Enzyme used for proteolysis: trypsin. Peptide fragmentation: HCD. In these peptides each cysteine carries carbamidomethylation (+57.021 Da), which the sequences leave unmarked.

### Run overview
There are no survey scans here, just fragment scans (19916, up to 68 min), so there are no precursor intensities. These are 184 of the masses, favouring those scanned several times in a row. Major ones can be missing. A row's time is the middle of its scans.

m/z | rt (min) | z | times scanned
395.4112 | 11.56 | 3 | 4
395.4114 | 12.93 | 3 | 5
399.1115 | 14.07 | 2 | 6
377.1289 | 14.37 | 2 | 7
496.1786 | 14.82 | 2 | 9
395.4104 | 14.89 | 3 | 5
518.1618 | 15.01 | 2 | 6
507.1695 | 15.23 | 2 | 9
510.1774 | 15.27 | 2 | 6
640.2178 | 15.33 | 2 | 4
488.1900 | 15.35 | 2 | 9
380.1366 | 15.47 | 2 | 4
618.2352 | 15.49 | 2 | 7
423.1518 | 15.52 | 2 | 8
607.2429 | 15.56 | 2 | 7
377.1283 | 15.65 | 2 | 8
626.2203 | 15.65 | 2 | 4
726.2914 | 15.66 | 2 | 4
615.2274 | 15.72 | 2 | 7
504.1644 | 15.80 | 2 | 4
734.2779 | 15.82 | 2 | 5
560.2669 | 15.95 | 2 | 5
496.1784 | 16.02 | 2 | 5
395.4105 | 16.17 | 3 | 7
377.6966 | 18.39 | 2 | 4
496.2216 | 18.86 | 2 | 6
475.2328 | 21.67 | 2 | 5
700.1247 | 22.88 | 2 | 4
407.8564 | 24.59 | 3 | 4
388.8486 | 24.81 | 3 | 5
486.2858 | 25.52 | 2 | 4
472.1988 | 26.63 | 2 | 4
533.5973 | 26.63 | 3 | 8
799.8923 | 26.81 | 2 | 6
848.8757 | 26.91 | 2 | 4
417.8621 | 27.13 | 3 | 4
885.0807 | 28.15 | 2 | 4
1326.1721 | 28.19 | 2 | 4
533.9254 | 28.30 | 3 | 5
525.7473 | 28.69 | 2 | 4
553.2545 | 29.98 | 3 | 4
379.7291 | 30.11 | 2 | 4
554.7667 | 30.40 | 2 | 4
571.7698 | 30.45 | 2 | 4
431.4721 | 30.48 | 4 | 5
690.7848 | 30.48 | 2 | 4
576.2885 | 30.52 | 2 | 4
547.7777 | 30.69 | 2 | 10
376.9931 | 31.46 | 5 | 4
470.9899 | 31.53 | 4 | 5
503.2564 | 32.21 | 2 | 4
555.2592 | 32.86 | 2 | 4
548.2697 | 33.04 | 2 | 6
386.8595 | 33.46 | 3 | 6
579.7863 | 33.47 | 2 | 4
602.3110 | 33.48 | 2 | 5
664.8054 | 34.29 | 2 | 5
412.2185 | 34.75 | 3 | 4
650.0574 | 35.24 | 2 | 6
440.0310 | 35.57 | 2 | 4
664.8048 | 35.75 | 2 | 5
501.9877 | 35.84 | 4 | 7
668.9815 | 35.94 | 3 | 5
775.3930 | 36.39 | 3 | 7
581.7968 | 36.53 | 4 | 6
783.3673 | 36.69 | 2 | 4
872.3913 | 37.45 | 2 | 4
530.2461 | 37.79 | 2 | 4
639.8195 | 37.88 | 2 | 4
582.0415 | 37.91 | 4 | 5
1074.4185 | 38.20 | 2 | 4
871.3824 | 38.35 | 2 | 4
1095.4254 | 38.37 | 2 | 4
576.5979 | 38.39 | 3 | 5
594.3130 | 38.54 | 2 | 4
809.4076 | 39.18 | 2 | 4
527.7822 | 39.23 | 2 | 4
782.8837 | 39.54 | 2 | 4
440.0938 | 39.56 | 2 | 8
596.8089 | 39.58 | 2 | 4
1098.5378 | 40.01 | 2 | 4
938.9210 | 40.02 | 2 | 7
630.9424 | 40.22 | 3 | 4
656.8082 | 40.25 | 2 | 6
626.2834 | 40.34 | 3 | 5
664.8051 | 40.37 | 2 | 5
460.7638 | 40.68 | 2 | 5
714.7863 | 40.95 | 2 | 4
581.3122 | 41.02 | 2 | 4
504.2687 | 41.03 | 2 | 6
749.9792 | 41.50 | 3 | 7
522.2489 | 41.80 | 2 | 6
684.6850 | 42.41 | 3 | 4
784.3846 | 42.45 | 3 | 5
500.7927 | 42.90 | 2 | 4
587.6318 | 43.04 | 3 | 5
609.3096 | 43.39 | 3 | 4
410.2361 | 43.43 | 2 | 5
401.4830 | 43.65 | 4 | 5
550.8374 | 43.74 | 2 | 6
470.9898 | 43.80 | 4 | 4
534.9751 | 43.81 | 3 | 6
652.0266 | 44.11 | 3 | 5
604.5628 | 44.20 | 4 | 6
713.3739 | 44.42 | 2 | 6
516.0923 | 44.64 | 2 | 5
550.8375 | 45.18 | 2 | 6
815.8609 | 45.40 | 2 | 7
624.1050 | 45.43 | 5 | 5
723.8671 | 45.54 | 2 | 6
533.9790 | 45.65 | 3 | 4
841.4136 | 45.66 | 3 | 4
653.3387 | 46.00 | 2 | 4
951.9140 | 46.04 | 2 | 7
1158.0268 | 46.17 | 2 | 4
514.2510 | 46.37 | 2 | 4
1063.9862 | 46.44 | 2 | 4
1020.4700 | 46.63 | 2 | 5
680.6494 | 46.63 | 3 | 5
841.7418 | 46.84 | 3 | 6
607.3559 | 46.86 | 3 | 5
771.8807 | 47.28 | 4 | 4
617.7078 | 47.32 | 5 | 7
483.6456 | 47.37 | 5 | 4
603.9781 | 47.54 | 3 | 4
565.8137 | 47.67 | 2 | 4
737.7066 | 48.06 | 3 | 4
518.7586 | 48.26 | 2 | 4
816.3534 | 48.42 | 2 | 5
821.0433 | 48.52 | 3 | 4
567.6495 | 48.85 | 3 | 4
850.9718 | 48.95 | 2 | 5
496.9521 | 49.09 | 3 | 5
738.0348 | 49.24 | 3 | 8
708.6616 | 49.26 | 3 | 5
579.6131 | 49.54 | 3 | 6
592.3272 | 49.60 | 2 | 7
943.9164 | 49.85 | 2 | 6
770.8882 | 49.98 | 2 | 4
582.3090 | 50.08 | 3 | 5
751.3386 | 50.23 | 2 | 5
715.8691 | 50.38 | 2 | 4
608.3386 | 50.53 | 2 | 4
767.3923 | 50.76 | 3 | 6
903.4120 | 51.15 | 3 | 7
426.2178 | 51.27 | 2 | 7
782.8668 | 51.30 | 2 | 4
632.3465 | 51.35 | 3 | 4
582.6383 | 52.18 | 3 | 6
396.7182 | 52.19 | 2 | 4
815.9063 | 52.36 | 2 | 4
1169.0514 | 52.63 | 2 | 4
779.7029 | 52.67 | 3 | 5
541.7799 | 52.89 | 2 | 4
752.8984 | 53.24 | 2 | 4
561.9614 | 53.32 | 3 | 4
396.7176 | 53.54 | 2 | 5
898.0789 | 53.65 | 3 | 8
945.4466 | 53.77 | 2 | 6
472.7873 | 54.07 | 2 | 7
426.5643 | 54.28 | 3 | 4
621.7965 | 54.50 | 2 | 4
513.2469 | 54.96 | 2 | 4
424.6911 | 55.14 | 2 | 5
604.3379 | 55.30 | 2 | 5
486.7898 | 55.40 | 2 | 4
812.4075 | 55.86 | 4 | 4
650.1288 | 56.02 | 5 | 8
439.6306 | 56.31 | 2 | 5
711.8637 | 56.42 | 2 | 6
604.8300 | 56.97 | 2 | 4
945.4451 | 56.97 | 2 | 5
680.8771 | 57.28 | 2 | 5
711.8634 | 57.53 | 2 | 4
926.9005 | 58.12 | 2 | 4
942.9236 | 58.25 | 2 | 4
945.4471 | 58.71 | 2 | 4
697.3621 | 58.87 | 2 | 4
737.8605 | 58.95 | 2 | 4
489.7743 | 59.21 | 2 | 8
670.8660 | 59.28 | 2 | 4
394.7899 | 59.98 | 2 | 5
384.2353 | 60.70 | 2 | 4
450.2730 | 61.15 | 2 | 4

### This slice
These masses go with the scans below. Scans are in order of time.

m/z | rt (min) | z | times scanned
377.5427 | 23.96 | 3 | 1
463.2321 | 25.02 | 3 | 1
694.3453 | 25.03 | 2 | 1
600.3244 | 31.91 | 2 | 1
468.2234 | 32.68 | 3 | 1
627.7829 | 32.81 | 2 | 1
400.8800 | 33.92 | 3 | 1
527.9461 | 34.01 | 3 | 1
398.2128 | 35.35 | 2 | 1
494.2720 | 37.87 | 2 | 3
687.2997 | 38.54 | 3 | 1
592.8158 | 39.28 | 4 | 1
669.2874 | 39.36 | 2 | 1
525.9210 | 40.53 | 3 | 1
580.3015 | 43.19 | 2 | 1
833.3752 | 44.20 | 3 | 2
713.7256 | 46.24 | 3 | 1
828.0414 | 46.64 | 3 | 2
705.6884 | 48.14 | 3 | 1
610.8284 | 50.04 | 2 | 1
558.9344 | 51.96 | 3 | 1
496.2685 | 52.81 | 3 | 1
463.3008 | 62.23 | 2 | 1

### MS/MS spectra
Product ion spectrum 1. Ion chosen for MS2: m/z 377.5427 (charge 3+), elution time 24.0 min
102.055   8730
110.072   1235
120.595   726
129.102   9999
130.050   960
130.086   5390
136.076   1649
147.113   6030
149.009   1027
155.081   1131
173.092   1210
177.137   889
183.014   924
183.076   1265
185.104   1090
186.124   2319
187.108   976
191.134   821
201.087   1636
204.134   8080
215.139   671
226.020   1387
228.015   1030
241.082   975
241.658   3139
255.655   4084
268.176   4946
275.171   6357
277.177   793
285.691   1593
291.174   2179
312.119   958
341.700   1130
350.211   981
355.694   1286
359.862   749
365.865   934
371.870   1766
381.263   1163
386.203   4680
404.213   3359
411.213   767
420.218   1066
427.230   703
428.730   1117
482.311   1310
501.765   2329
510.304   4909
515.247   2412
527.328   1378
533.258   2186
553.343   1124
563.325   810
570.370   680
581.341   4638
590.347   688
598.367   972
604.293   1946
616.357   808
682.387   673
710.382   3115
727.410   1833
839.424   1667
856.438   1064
Potential peptides:
- KRLEAEEAGK (confidence 0.99)
Interpreted peaks:
| m/z | ion |
|---|---|
| 102.055 | Imm-E |
| 129.102 | y1-H2O |
| 130.086 | y1-NH3 |
| 147.113 | y1 |
| 173.092 | int. EA-CO |
| 183.076 | int. EA-H2O |
| 186.124 | y2-H2O |
| 187.108 | y2-NH3 |
| 191.134 | b3-NH3++ |
| 201.087 | int. EA |
| 204.134 | y2 |
| 255.655 | b4-NH3++ |
| 268.176 | b2-NH3 |
| 275.171 | y3 |
| 291.174 | b5-NH3++ |
| 355.694 | b6-NH3++ |
| 371.870 | prec-NH3+++ |
| 381.263 | b3-NH3 |
| 386.203 | y4-H2O |
| 404.213 | y4 |
| 420.218 | b7-NH3++ |
| 428.730 | b7++ |
| 501.765 | y9++ |
| 510.304 | b4-NH3 |
| 515.247 | y5-H2O |
| 527.328 | b4 |
| 533.258 | y5 |
| 570.370 | a5 |
| 581.341 | b5-NH3 |
| 598.367 | b5 |
| 604.293 | y6 |
| 710.382 | b6-NH3 |
| 727.410 | b6 |
| 839.424 | b7-NH3 |

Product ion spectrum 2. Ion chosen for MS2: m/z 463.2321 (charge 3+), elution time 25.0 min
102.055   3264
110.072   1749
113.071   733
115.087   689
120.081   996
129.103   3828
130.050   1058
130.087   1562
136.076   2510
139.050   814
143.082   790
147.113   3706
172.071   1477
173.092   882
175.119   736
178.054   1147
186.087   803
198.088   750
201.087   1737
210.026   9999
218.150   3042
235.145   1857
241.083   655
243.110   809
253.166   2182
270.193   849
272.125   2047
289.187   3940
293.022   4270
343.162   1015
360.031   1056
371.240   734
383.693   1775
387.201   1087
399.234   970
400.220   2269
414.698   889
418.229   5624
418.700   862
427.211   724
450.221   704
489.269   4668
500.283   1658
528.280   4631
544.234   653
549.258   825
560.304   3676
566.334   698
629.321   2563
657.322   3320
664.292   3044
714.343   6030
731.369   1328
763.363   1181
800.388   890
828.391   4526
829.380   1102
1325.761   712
Potential peptides:
- IREEEGNAAEAAK (confidence 0.99)
Interpreted peaks:
| m/z | ion |
|---|---|
| 102.055 | Imm-E |
| 115.087 | int. AA-CO |
| 129.103 | y1-H2O |
| 130.087 | y1-NH3 |
| 143.082 | int. AA |
| 147.113 | y1 |
| 172.071 | int. GN |
| 173.092 | int. AE-CO |
| 186.087 | int. NA |
| 201.087 | int. AE |
| 218.150 | y2 |
| 243.110 | int. GNA |
| 253.166 | b2-NH3 |
| 270.193 | b2 |
| 272.125 | int. AAE |
| 289.187 | y3 |
| 343.162 | int. AAEA |
| 371.240 | a3 |
| 399.234 | b3 |
| 400.220 | y4-H2O |
| 414.698 | b7++ |
| 418.229 | y4 |
| 450.221 | b8++ |
| 489.269 | y5 |
| 500.283 | a4 |
| 528.280 | b4 |
| 544.234 | int. REEE |
| 560.304 | y6 |
| 657.322 | b5 |
| 714.343 | b6 |
| 731.369 | y8 |
| 800.388 | a7 |
| 828.391 | b7 |

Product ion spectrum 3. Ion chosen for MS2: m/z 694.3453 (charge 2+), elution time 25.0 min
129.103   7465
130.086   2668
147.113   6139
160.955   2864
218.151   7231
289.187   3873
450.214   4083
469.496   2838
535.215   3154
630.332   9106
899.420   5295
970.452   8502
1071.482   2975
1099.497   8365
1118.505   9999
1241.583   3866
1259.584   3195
Same neutral mass as scan 2, at another charge and at about the same time. Shared peaks include scan 2's b8++, y1, y2 and y3.
Potential peptides:
- IREEEGNAAEAAK (confidence 0.99)
Interpreted peaks:
| m/z | ion |
|---|---|
| 129.103 | y1-H2O |
| 130.086 | y1-NH3 |
| 147.113 | y1 |
| 218.151 | y2 |
| 289.187 | y3 |
| 450.214 | b8++ |
| 899.420 | b8 |
| 970.452 | b9 |
| 1099.497 | b10 |
| 1118.505 | y11 |
| 1241.583 | b12 |

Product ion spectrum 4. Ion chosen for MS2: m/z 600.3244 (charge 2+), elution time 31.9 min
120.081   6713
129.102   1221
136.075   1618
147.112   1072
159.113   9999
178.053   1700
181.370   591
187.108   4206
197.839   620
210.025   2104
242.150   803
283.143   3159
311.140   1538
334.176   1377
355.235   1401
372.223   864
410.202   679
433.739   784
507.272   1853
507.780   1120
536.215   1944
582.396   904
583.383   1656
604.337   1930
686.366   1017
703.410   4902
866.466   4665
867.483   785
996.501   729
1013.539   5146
Potential peptides:
- SVFYVNTNKK (confidence 0.99)
Interpreted peaks:
| m/z | ion |
|---|---|
| 120.081 | Imm-F |
| 129.102 | y1-H2O |
| 136.075 | Imm-Y |
| 147.112 | y1 |
| 159.113 | a2 |
| 187.108 | b2 |
| 283.143 | int. FY-CO |
| 311.140 | int. FY |
| 334.176 | b3 |
| 372.223 | y3-NH3 |
| 433.739 | y7++ |
| 507.272 | y8++ |
| 604.337 | y5 |
| 703.410 | y6 |
| 866.466 | y7 |
| 996.501 | y8-NH3 |
| 1013.539 | y8 |

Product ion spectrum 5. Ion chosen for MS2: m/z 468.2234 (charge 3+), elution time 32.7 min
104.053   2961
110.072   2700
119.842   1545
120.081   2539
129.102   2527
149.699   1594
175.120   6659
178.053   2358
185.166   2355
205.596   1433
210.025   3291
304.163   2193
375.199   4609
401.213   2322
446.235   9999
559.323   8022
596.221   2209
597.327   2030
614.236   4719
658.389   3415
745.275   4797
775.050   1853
Potential peptides:
- AHCSSAMVLAAER (confidence 0.99)
Interpreted peaks:
| m/z | ion |
|---|---|
| 104.053 | Imm-M |
| 110.072 | Imm-H |
| 175.120 | y1 |
| 304.163 | y2 |
| 375.199 | y3 |
| 446.235 | y4 |
| 559.323 | y5 |
| 596.221 | b6-H2O |
| 614.236 | b6 |
| 658.389 | y6 |
| 745.275 | b7 |

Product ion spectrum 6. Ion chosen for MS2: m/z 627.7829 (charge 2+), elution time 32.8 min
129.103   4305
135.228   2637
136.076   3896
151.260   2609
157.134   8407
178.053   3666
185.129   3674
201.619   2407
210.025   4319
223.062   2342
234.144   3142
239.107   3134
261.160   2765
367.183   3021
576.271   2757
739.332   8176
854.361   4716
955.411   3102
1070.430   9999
Potential peptides:
- ALDTDYSEANR (confidence 0.99)
Interpreted peaks:
| m/z | ion |
|---|---|
| 136.076 | Imm-Y |
| 157.134 | a2 |
| 185.129 | b2 |
| 576.271 | y5 |
| 739.332 | y6 |
| 854.361 | y7 |
| 955.411 | y8 |
| 1070.430 | y9 |

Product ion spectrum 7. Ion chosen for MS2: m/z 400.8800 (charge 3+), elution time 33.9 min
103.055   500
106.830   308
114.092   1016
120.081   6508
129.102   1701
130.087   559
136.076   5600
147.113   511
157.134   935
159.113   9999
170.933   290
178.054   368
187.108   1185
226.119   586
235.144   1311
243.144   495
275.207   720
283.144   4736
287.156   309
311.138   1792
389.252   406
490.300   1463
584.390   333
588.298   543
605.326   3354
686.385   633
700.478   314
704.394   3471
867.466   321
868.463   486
Against scan 4, this peptide measures about 0.98 Da heavier. Shared peaks include that scan's b2 and y1. Moved by the same mass: scan 4's y5 to 605.326, y6 to 704.394, y7 to 867.466.
Potential peptides:
- SVFYVN(deam)TNKK (confidence 0.98)
Interpreted peaks:
| m/z | ion |
|---|---|
| 120.081 | Imm-F |
| 129.102 | y1-H2O |
| 130.087 | y1-NH3 |
| 136.076 | Imm-Y |
| 147.113 | y1 |
| 159.113 | a2 |
| 187.108 | b2 |
| 243.144 | int. NK |
| 275.207 | y2 |
| 283.144 | int. FY-CO |
| 311.138 | int. FY |
| 389.252 | y3 |
| 490.300 | y4 |
| 588.298 | y5-NH3 |
| 605.326 | y5 |
| 686.385 | y6-H2O |
| 704.394 | y6 |
| 867.466 | y7 |

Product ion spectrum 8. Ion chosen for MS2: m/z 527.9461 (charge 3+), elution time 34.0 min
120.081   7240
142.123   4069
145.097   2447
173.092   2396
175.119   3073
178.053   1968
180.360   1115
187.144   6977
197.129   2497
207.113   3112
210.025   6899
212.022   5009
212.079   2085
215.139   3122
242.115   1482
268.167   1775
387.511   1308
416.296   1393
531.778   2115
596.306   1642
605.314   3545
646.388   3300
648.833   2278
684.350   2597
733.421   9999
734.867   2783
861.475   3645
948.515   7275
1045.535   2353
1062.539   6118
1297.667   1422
Potential peptides:
- ITASFNSQSTELKR (confidence 0.99)
Interpreted peaks:
| m/z | ion |
|---|---|
| 120.081 | Imm-F |
| 145.097 | int. TA-CO |
| 173.092 | int. TA |
| 175.119 | y1 |
| 187.144 | a2 |
| 197.129 | b2-H2O |
| 215.139 | b2 |
| 268.167 | b3-H2O |
| 416.296 | y3 |
| 531.778 | y9++ |
| 596.306 | y10-H2O++ |
| 605.314 | y10++ |
| 646.388 | y5 |
| 648.833 | y11++ |
| 684.350 | y12++ |
| 733.421 | y6 |
| 734.867 | y13++ |
| 861.475 | y7 |
| 948.515 | y8 |
| 1045.535 | y9-NH3 |
| 1062.539 | y9 |

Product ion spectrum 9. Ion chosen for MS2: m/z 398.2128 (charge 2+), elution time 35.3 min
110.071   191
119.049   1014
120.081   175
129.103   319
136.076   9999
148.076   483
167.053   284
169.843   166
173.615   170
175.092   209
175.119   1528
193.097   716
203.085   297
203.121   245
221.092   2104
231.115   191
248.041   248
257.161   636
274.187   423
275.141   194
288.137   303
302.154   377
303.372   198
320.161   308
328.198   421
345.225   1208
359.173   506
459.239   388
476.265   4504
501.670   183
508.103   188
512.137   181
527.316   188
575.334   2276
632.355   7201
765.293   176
Potential peptides:
- YGVMAVR (confidence 0.99)
Interpreted peaks:
| m/z | ion |
|---|---|
| 136.076 | Imm-Y |
| 175.092 | int. MA-CO |
| 175.119 | y1 |
| 193.097 | a2 |
| 203.085 | int. MA |
| 203.121 | int. VM-CO |
| 221.092 | b2 |
| 231.115 | int. VM |
| 257.161 | y2-NH3 |
| 274.187 | y2 |
| 288.137 | int. GVM |
| 302.154 | int. VMA |
| 320.161 | b3 |
| 328.198 | y3-NH3 |
| 345.225 | y3 |
| 359.173 | int. GVMA |
| 459.239 | y4-NH3 |
| 476.265 | y4 |
| 575.334 | y5 |
| 632.355 | y6 |

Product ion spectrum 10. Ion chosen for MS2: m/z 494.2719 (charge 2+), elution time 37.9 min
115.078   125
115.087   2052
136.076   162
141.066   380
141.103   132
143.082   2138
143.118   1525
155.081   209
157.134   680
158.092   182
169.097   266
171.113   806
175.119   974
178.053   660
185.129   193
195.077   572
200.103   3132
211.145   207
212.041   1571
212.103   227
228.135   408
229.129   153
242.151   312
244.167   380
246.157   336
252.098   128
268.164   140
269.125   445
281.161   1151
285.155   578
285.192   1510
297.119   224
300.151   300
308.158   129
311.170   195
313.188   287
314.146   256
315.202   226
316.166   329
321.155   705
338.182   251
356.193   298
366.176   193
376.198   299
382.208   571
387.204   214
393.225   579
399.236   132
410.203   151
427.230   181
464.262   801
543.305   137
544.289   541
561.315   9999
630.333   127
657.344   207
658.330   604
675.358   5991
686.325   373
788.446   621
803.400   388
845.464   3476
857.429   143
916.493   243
Potential peptides:
- AAGLNPAFAR (confidence 0.99)
Interpreted peaks:
| m/z | ion |
|---|---|
| 115.087 | a2 |
| 141.103 | int. PA-CO |
| 143.082 | b2 |
| 143.118 | int. GL-CO |
| 158.092 | y1-NH3 |
| 169.097 | int. PA |
| 171.113 | int. GL |
| 175.119 | y1 |
| 200.103 | b3 |
| 212.103 | int. NP |
| 228.135 | int. LN |
| 229.129 | y2-NH3 |
| 242.151 | int. AGL |
| 246.157 | y2 |
| 281.161 | y5++ |
| 285.155 | int. GLN |
| 285.192 | a4 |
| 313.188 | b4 |
| 316.166 | int. PAF |
| 338.182 | y6++ |
| 356.193 | int. AGLN |
| 376.198 | y3-NH3 |
| 382.208 | int. GLNP |
| 387.204 | int. PAFA |
| 393.225 | y3 |
| 399.236 | a5 |
| 410.203 | b5-NH3 |
| 427.230 | b5 |
| 464.262 | y4 |
| 544.289 | y5-NH3 |
| 561.315 | y5 |
| 658.330 | y6-NH3 |
| 675.358 | y6 |
| 788.446 | y7 |
| 845.464 | y8 |
| 916.493 | y9 |

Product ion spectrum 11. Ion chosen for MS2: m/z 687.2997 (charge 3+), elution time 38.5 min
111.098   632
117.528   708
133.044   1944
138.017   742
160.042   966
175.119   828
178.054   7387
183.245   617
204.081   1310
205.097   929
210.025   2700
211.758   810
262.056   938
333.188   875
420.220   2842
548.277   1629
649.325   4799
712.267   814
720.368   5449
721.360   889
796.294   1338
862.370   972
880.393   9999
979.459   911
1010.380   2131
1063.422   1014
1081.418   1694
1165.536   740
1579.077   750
Potential peptides:
- FGASGSCEVDAVCATQSGTR (confidence 0.99)
Interpreted peaks:
| m/z | ion |
|---|---|
| 133.044 | Imm-C(cam) |
| 175.119 | y1 |
| 205.097 | b2 |
| 333.188 | y3 |
| 420.220 | y4 |
| 548.277 | y5 |
| 649.325 | y6 |
| 720.368 | y7 |
| 796.294 | b8 |
| 862.370 | y8-H2O |
| 880.393 | y8 |
| 979.459 | y9 |
| 1010.380 | b10 |
| 1063.422 | b11-H2O |
| 1081.418 | b11 |
| 1165.536 | y11 |

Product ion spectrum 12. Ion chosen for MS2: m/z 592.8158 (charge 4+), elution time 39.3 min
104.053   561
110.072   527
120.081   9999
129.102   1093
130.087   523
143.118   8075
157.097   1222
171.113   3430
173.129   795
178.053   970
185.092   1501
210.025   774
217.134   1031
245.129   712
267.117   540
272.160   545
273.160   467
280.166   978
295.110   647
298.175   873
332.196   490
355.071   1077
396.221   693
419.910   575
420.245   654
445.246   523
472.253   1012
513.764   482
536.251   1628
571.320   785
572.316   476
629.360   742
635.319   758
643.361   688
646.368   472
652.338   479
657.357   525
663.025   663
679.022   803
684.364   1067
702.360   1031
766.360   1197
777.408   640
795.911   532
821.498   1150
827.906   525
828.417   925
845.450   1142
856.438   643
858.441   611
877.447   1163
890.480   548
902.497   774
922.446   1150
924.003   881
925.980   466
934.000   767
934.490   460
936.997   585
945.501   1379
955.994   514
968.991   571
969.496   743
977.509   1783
Potential peptides:
- AVFPSIVGR(cit)PRHQGVMVGM(ox)GQK (confidence 0.50)
- AVFPSIVGRPR(cit)HQGVMVGM(ox)GQK (confidence 0.40)
- AVFPSIVGRPRHQ(deam)GVMVGM(ox)GQK (confidence 0.10)
The site of the modification is ambiguous.
Interpreted peaks (best match):
| m/z | ion |
|---|---|
| 104.053 | Imm-M |
| 110.072 | Imm-H |
| 120.081 | Imm-F |
| 129.102 | y1-H2O |
| 130.087 | y1-NH3 |
| 143.118 | a2 |
| 157.097 | int. VG |
| 171.113 | b2 |
| 185.092 | int. PS |
| 217.134 | int. FP-CO |
| 245.129 | int. FP |
| 280.166 | int. PSI-H2O |
| 298.175 | int. PSI |
| 332.196 | y3 |
| 445.246 | int. FPSI |
| 472.253 | y5-CH4SO |
| 536.251 | y5 |
| 571.320 | y6-CH4SO |
| 635.319 | y6 |
| 684.364 | y19+++ |
| 702.360 | y7-CH4SO |
| 766.360 | y7 |
| 827.906 | y15++ |
| 845.450 | y16-CH4SO++ |
| 877.447 | y16++ |
| 922.446 | y9 |
| 934.000 | y17++ |
| 936.997 | b18-NH3++ |
| 945.501 | b18++ |
| 968.991 | y18-NH3++ |
| 969.496 | y18-NH3++ iso1 |
| 977.509 | y18++ |

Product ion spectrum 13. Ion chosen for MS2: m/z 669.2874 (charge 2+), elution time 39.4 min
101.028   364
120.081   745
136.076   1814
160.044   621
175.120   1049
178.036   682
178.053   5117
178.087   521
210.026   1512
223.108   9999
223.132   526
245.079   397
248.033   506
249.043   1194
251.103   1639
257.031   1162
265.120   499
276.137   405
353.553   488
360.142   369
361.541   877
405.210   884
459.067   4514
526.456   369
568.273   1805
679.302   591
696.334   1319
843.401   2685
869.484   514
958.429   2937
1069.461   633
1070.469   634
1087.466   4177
Potential peptides:
- SYEDFQYTER (confidence 0.99)
Interpreted peaks:
| m/z | ion |
|---|---|
| 120.081 | Imm-F |
| 136.076 | Imm-Y |
| 175.120 | y1 |
| 223.108 | a2 |
| 245.079 | int. ED |
| 251.103 | b2 |
| 265.120 | int. YT |
| 276.137 | int. FQ |
| 405.210 | y3 |
| 568.273 | y4 |
| 679.302 | y5-NH3 |
| 696.334 | y5 |
| 843.401 | y6 |
| 958.429 | y7 |
| 1069.461 | y8-H2O |
| 1070.469 | y8-H2O iso1 |
| 1087.466 | y8 |

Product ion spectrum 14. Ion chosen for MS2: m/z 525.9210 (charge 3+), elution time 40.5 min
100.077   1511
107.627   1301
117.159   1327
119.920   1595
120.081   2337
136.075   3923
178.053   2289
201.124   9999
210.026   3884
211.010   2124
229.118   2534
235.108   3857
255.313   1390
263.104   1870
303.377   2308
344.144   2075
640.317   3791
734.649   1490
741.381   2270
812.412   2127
Potential peptides:
- DLDFATTATPHQMK (confidence 0.90)
Interpreted peaks:
| m/z | ion |
|---|---|
| 120.081 | Imm-F |
| 201.124 | a2 |
| 229.118 | b2 |
| 235.108 | int. DF-CO |
| 263.104 | int. DF |
| 344.144 | b3 |
| 640.317 | y5 |
| 741.381 | y6 |
| 812.412 | y7 |

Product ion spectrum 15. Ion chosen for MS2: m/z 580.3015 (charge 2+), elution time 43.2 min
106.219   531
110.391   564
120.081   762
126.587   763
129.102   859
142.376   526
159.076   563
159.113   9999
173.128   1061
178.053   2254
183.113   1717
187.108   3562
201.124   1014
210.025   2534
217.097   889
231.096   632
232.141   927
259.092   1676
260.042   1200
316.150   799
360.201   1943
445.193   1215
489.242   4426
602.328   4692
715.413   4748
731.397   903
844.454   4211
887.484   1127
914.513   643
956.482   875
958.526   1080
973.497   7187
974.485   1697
Potential peptides:
- SVEELIEQGR (confidence 0.99)
Interpreted peaks:
| m/z | ion |
|---|---|
| 159.113 | a2 |
| 187.108 | b2 |
| 231.096 | int. EE-CO |
| 232.141 | y2 |
| 259.092 | int. EE |
| 316.150 | b3 |
| 360.201 | y3 |
| 445.193 | b4 |
| 489.242 | y4 |
| 602.328 | y5 |
| 715.413 | y6 |
| 844.454 | y7 |
| 973.497 | y8 |

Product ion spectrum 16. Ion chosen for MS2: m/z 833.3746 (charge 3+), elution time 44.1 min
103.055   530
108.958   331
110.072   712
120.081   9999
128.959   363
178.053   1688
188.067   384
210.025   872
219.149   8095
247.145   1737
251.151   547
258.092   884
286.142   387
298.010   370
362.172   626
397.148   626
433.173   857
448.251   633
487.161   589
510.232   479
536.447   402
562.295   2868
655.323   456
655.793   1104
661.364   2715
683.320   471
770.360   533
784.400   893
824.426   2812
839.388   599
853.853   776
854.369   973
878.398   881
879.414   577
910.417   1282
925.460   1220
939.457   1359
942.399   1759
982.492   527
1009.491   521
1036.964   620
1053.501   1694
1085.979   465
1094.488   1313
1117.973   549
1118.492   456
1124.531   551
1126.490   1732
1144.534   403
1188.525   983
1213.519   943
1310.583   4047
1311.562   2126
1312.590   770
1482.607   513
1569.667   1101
Potential peptides:
- FVDGLM(ox)IHSGDPCNDYVNTATR (confidence 0.99)
Interpreted peaks:
| m/z | ion |
|---|---|
| 110.072 | Imm-H |
| 120.081 | Imm-F |
| 219.149 | a2 |
| 247.145 | b2 |
| 251.151 | int. IH |
| 258.092 | int. PC |
| 286.142 | int. DGL |
| 362.172 | b3 |
| 397.148 | int. HSGD |
| 433.173 | int. DGLM(ox) |
| 448.251 | y4 |
| 487.161 | int. DPCN |
| 562.295 | y5 |
| 655.793 | y11++ |
| 661.364 | y6 |
| 824.426 | y7 |
| 853.853 | y15++ |
| 910.417 | y16++ |
| 939.457 | y8 |
| 1053.501 | y9 |
| 1094.488 | y20-CH4SO++ |
| 1117.973 | y20-NH3++ |
| 1124.531 | b11-CH4SO |
| 1126.490 | y20++ |
| 1188.525 | b11 |
| 1213.519 | y10 |
| 1310.583 | y11 |
| 1482.607 | y13 |
| 1569.667 | y14 |

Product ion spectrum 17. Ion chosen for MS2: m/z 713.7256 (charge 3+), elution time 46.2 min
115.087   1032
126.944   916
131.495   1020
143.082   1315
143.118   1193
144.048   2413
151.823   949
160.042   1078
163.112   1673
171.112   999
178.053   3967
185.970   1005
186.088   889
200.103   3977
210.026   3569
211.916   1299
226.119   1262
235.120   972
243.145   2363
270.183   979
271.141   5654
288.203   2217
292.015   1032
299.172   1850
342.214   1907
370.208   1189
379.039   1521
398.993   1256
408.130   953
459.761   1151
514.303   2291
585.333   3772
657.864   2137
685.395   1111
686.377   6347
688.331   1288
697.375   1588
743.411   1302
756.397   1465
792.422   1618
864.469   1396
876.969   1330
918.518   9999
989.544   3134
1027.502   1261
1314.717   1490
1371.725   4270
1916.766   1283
Potential peptides:
- AAGAVGLARGPDLAPHVAPELR isolated at M+1 (confidence 0.90)
Interpreted peaks:
| m/z | ion |
|---|---|
| 115.087 | a2 |
| 143.082 | b2 |
| 143.118 | int. AV-CO |
| 171.112 | int. AV |
| 200.103 | b3 |
| 235.120 | int. PH |
| 243.145 | a4 |
| 270.183 | int. VGL |
| 271.141 | b4 |
| 288.203 | y2 |
| 299.172 | int. AGAV |
| 342.214 | a5 |
| 370.208 | b5 |
| 459.761 | y8++ |
| 514.303 | y4 |
| 585.333 | y5 |
| 657.864 | y12++ |
| 686.377 | y13++ |
| 918.518 | y8 |
| 989.544 | y9 |
| 1314.717 | y12 |
| 1371.725 | y13 |

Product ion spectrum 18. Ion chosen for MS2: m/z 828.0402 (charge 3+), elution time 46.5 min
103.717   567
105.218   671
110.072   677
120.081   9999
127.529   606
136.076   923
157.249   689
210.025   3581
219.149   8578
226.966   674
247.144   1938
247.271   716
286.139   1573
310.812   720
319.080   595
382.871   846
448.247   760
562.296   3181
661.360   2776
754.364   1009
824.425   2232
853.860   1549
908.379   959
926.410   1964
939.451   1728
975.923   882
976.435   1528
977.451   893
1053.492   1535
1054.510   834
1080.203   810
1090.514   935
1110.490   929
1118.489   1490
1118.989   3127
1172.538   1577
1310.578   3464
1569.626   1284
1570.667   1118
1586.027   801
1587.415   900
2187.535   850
Against scan 16, this peptide measures about 16.00 Da lighter. The peaks in common include that scan's y4, y5, y6, y7, y8, y9, y11 and y15++. Moved by the same mass, divided by the ion's charge: that scan's b11 to 1172.538, y20++ to 1118.489.
Potential peptides:
- FVDGLMIHSGDPCNDYVNTATR (confidence 0.90)
Interpreted peaks:
| m/z | ion |
|---|---|
| 110.072 | Imm-H |
| 120.081 | Imm-F |
| 136.076 | Imm-Y |
| 219.149 | a2 |
| 247.144 | b2 |
| 286.139 | int. DGL |
| 448.247 | y4 |
| 562.296 | y5 |
| 661.360 | y6 |
| 824.425 | y7 |
| 853.860 | y15++ |
| 939.451 | y8 |
| 975.923 | y17++ |
| 1053.492 | y9 |
| 1118.489 | y20++ |
| 1118.989 | y20++ iso1 |
| 1172.538 | b11 |
| 1310.578 | y11 |

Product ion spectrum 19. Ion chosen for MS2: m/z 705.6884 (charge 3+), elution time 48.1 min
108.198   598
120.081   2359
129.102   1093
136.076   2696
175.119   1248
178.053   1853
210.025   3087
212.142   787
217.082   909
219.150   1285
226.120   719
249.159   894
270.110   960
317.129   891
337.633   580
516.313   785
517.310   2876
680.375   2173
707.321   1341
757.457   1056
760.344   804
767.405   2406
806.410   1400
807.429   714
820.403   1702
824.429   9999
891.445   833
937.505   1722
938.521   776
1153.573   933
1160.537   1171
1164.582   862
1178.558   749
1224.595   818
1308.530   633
Potential peptides:
- FDKGCVIAADTLGSYGTLAR (confidence 0.99)
Interpreted peaks:
| m/z | ion |
|---|---|
| 120.081 | Imm-F |
| 136.076 | Imm-Y |
| 175.119 | y1 |
| 217.082 | int. DT |
| 317.129 | int. GCV |
| 517.310 | y5 |
| 680.375 | y6 |
| 707.321 | b6 |
| 767.405 | y7 |
| 806.410 | y8-H2O |
| 820.403 | b7 |
| 824.429 | y8 |
| 891.445 | b8 |
| 937.505 | y9 |
| 1160.537 | b11-H2O |
| 1178.558 | b11 |

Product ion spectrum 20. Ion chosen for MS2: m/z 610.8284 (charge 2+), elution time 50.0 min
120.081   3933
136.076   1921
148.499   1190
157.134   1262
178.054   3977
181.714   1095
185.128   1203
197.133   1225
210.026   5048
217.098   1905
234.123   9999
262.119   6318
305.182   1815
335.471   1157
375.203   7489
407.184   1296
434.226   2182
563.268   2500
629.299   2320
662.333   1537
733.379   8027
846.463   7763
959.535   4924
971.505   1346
Potential peptides:
- NFLIAVEESAK (confidence 0.99)
Interpreted peaks:
| m/z | ion |
|---|---|
| 120.081 | Imm-F |
| 157.134 | int. IA-CO |
| 185.128 | int. IA |
| 234.123 | a2 |
| 262.119 | b2 |
| 305.182 | y3 |
| 375.203 | b3 |
| 434.226 | y4 |
| 563.268 | y5 |
| 662.333 | y6 |
| 733.379 | y7 |
| 846.463 | y8 |
| 959.535 | y9 |

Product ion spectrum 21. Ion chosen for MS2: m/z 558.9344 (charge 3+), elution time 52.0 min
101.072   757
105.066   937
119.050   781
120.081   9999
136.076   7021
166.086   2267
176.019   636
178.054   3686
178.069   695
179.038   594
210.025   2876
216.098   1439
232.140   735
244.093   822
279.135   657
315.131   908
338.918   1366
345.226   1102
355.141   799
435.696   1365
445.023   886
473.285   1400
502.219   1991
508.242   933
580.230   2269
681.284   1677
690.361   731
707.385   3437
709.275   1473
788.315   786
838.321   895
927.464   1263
Potential peptides:
- SQNEAFAGYFSQIGR (confidence 0.90)
Interpreted peaks:
| m/z | ion |
|---|---|
| 101.072 | Imm-Q |
| 120.081 | Imm-F |
| 136.076 | Imm-Y |
| 216.098 | b2 |
| 232.140 | y2 |
| 244.093 | int. NE |
| 315.131 | int. NEA |
| 345.226 | y3 |
| 473.285 | y4 |
| 690.361 | y6-NH3 |
| 707.385 | y6 |
| 927.464 | y8 |

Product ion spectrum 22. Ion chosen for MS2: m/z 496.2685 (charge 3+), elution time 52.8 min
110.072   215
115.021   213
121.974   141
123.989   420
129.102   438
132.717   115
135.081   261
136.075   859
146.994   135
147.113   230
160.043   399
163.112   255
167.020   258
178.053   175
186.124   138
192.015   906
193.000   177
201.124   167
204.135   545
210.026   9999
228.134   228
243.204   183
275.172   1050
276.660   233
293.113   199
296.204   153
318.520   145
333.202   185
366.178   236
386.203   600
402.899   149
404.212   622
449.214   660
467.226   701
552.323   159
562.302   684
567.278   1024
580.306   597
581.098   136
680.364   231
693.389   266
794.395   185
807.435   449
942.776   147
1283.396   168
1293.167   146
Potential peptides:
- DIHTILNLYEAGK (confidence 0.99)
Interpreted peaks:
| m/z | ion |
|---|---|
| 110.072 | Imm-H |
| 129.102 | y1-H2O |
| 136.075 | Imm-Y |
| 147.113 | y1 |
| 186.124 | y2-H2O |
| 201.124 | a2 |
| 204.135 | y2 |
| 275.172 | y3 |
| 366.178 | b3 |
| 386.203 | y4-H2O |
| 404.212 | y4 |
| 449.214 | b4-H2O |
| 467.226 | b4 |
| 562.302 | b5-H2O |
| 567.278 | y5 |
| 580.306 | b5 |
| 680.364 | y6 |
| 693.389 | b6 |
| 794.395 | y7 |
| 807.435 | b7 |

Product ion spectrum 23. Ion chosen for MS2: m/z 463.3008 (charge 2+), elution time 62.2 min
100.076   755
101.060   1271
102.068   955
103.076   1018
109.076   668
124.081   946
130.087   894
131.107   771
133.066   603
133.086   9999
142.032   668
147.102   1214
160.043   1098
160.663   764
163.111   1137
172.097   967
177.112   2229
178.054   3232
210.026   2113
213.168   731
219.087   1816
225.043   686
Potential peptides: no reliable match

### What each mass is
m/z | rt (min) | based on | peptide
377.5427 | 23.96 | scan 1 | KRLEAEEAGK
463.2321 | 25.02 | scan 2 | IREEEGNAAEAAK
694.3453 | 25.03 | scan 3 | IREEEGNAAEAAK
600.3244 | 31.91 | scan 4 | SVFYVNTNKK
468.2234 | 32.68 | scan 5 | AHCSSAMVLAAER
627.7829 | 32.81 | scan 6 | ALDTDYSEANR
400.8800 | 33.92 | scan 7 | SVFYVN(deam)TNKK
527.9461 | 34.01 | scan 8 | ITASFNSQSTELKR
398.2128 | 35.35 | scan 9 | YGVMAVR
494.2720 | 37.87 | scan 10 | AAGLNPAFAR
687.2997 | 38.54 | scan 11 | FGASGSCEVDAVCATQSGTR
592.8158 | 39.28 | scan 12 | AVFPSIVGR(cit)PRHQGVMVGM(ox)GQK (site uncertain)
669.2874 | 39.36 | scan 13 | SYEDFQYTER
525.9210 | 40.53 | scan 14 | DLDFATTATPHQMK
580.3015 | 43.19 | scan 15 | SVEELIEQGR
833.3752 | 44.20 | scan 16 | FVDGLM(ox)IHSGDPCNDYVNTATR
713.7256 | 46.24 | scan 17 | AAGAVGLARGPDLAPHVAPELR isolated at M+1
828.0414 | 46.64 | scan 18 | FVDGLMIHSGDPCNDYVNTATR
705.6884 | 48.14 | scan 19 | FDKGCVIAADTLGSYGTLAR
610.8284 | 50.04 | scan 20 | NFLIAVEESAK
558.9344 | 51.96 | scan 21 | SQNEAFAGYFSQIGR
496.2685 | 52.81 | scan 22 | DIHTILNLYEAGK
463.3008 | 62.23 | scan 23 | unlabelled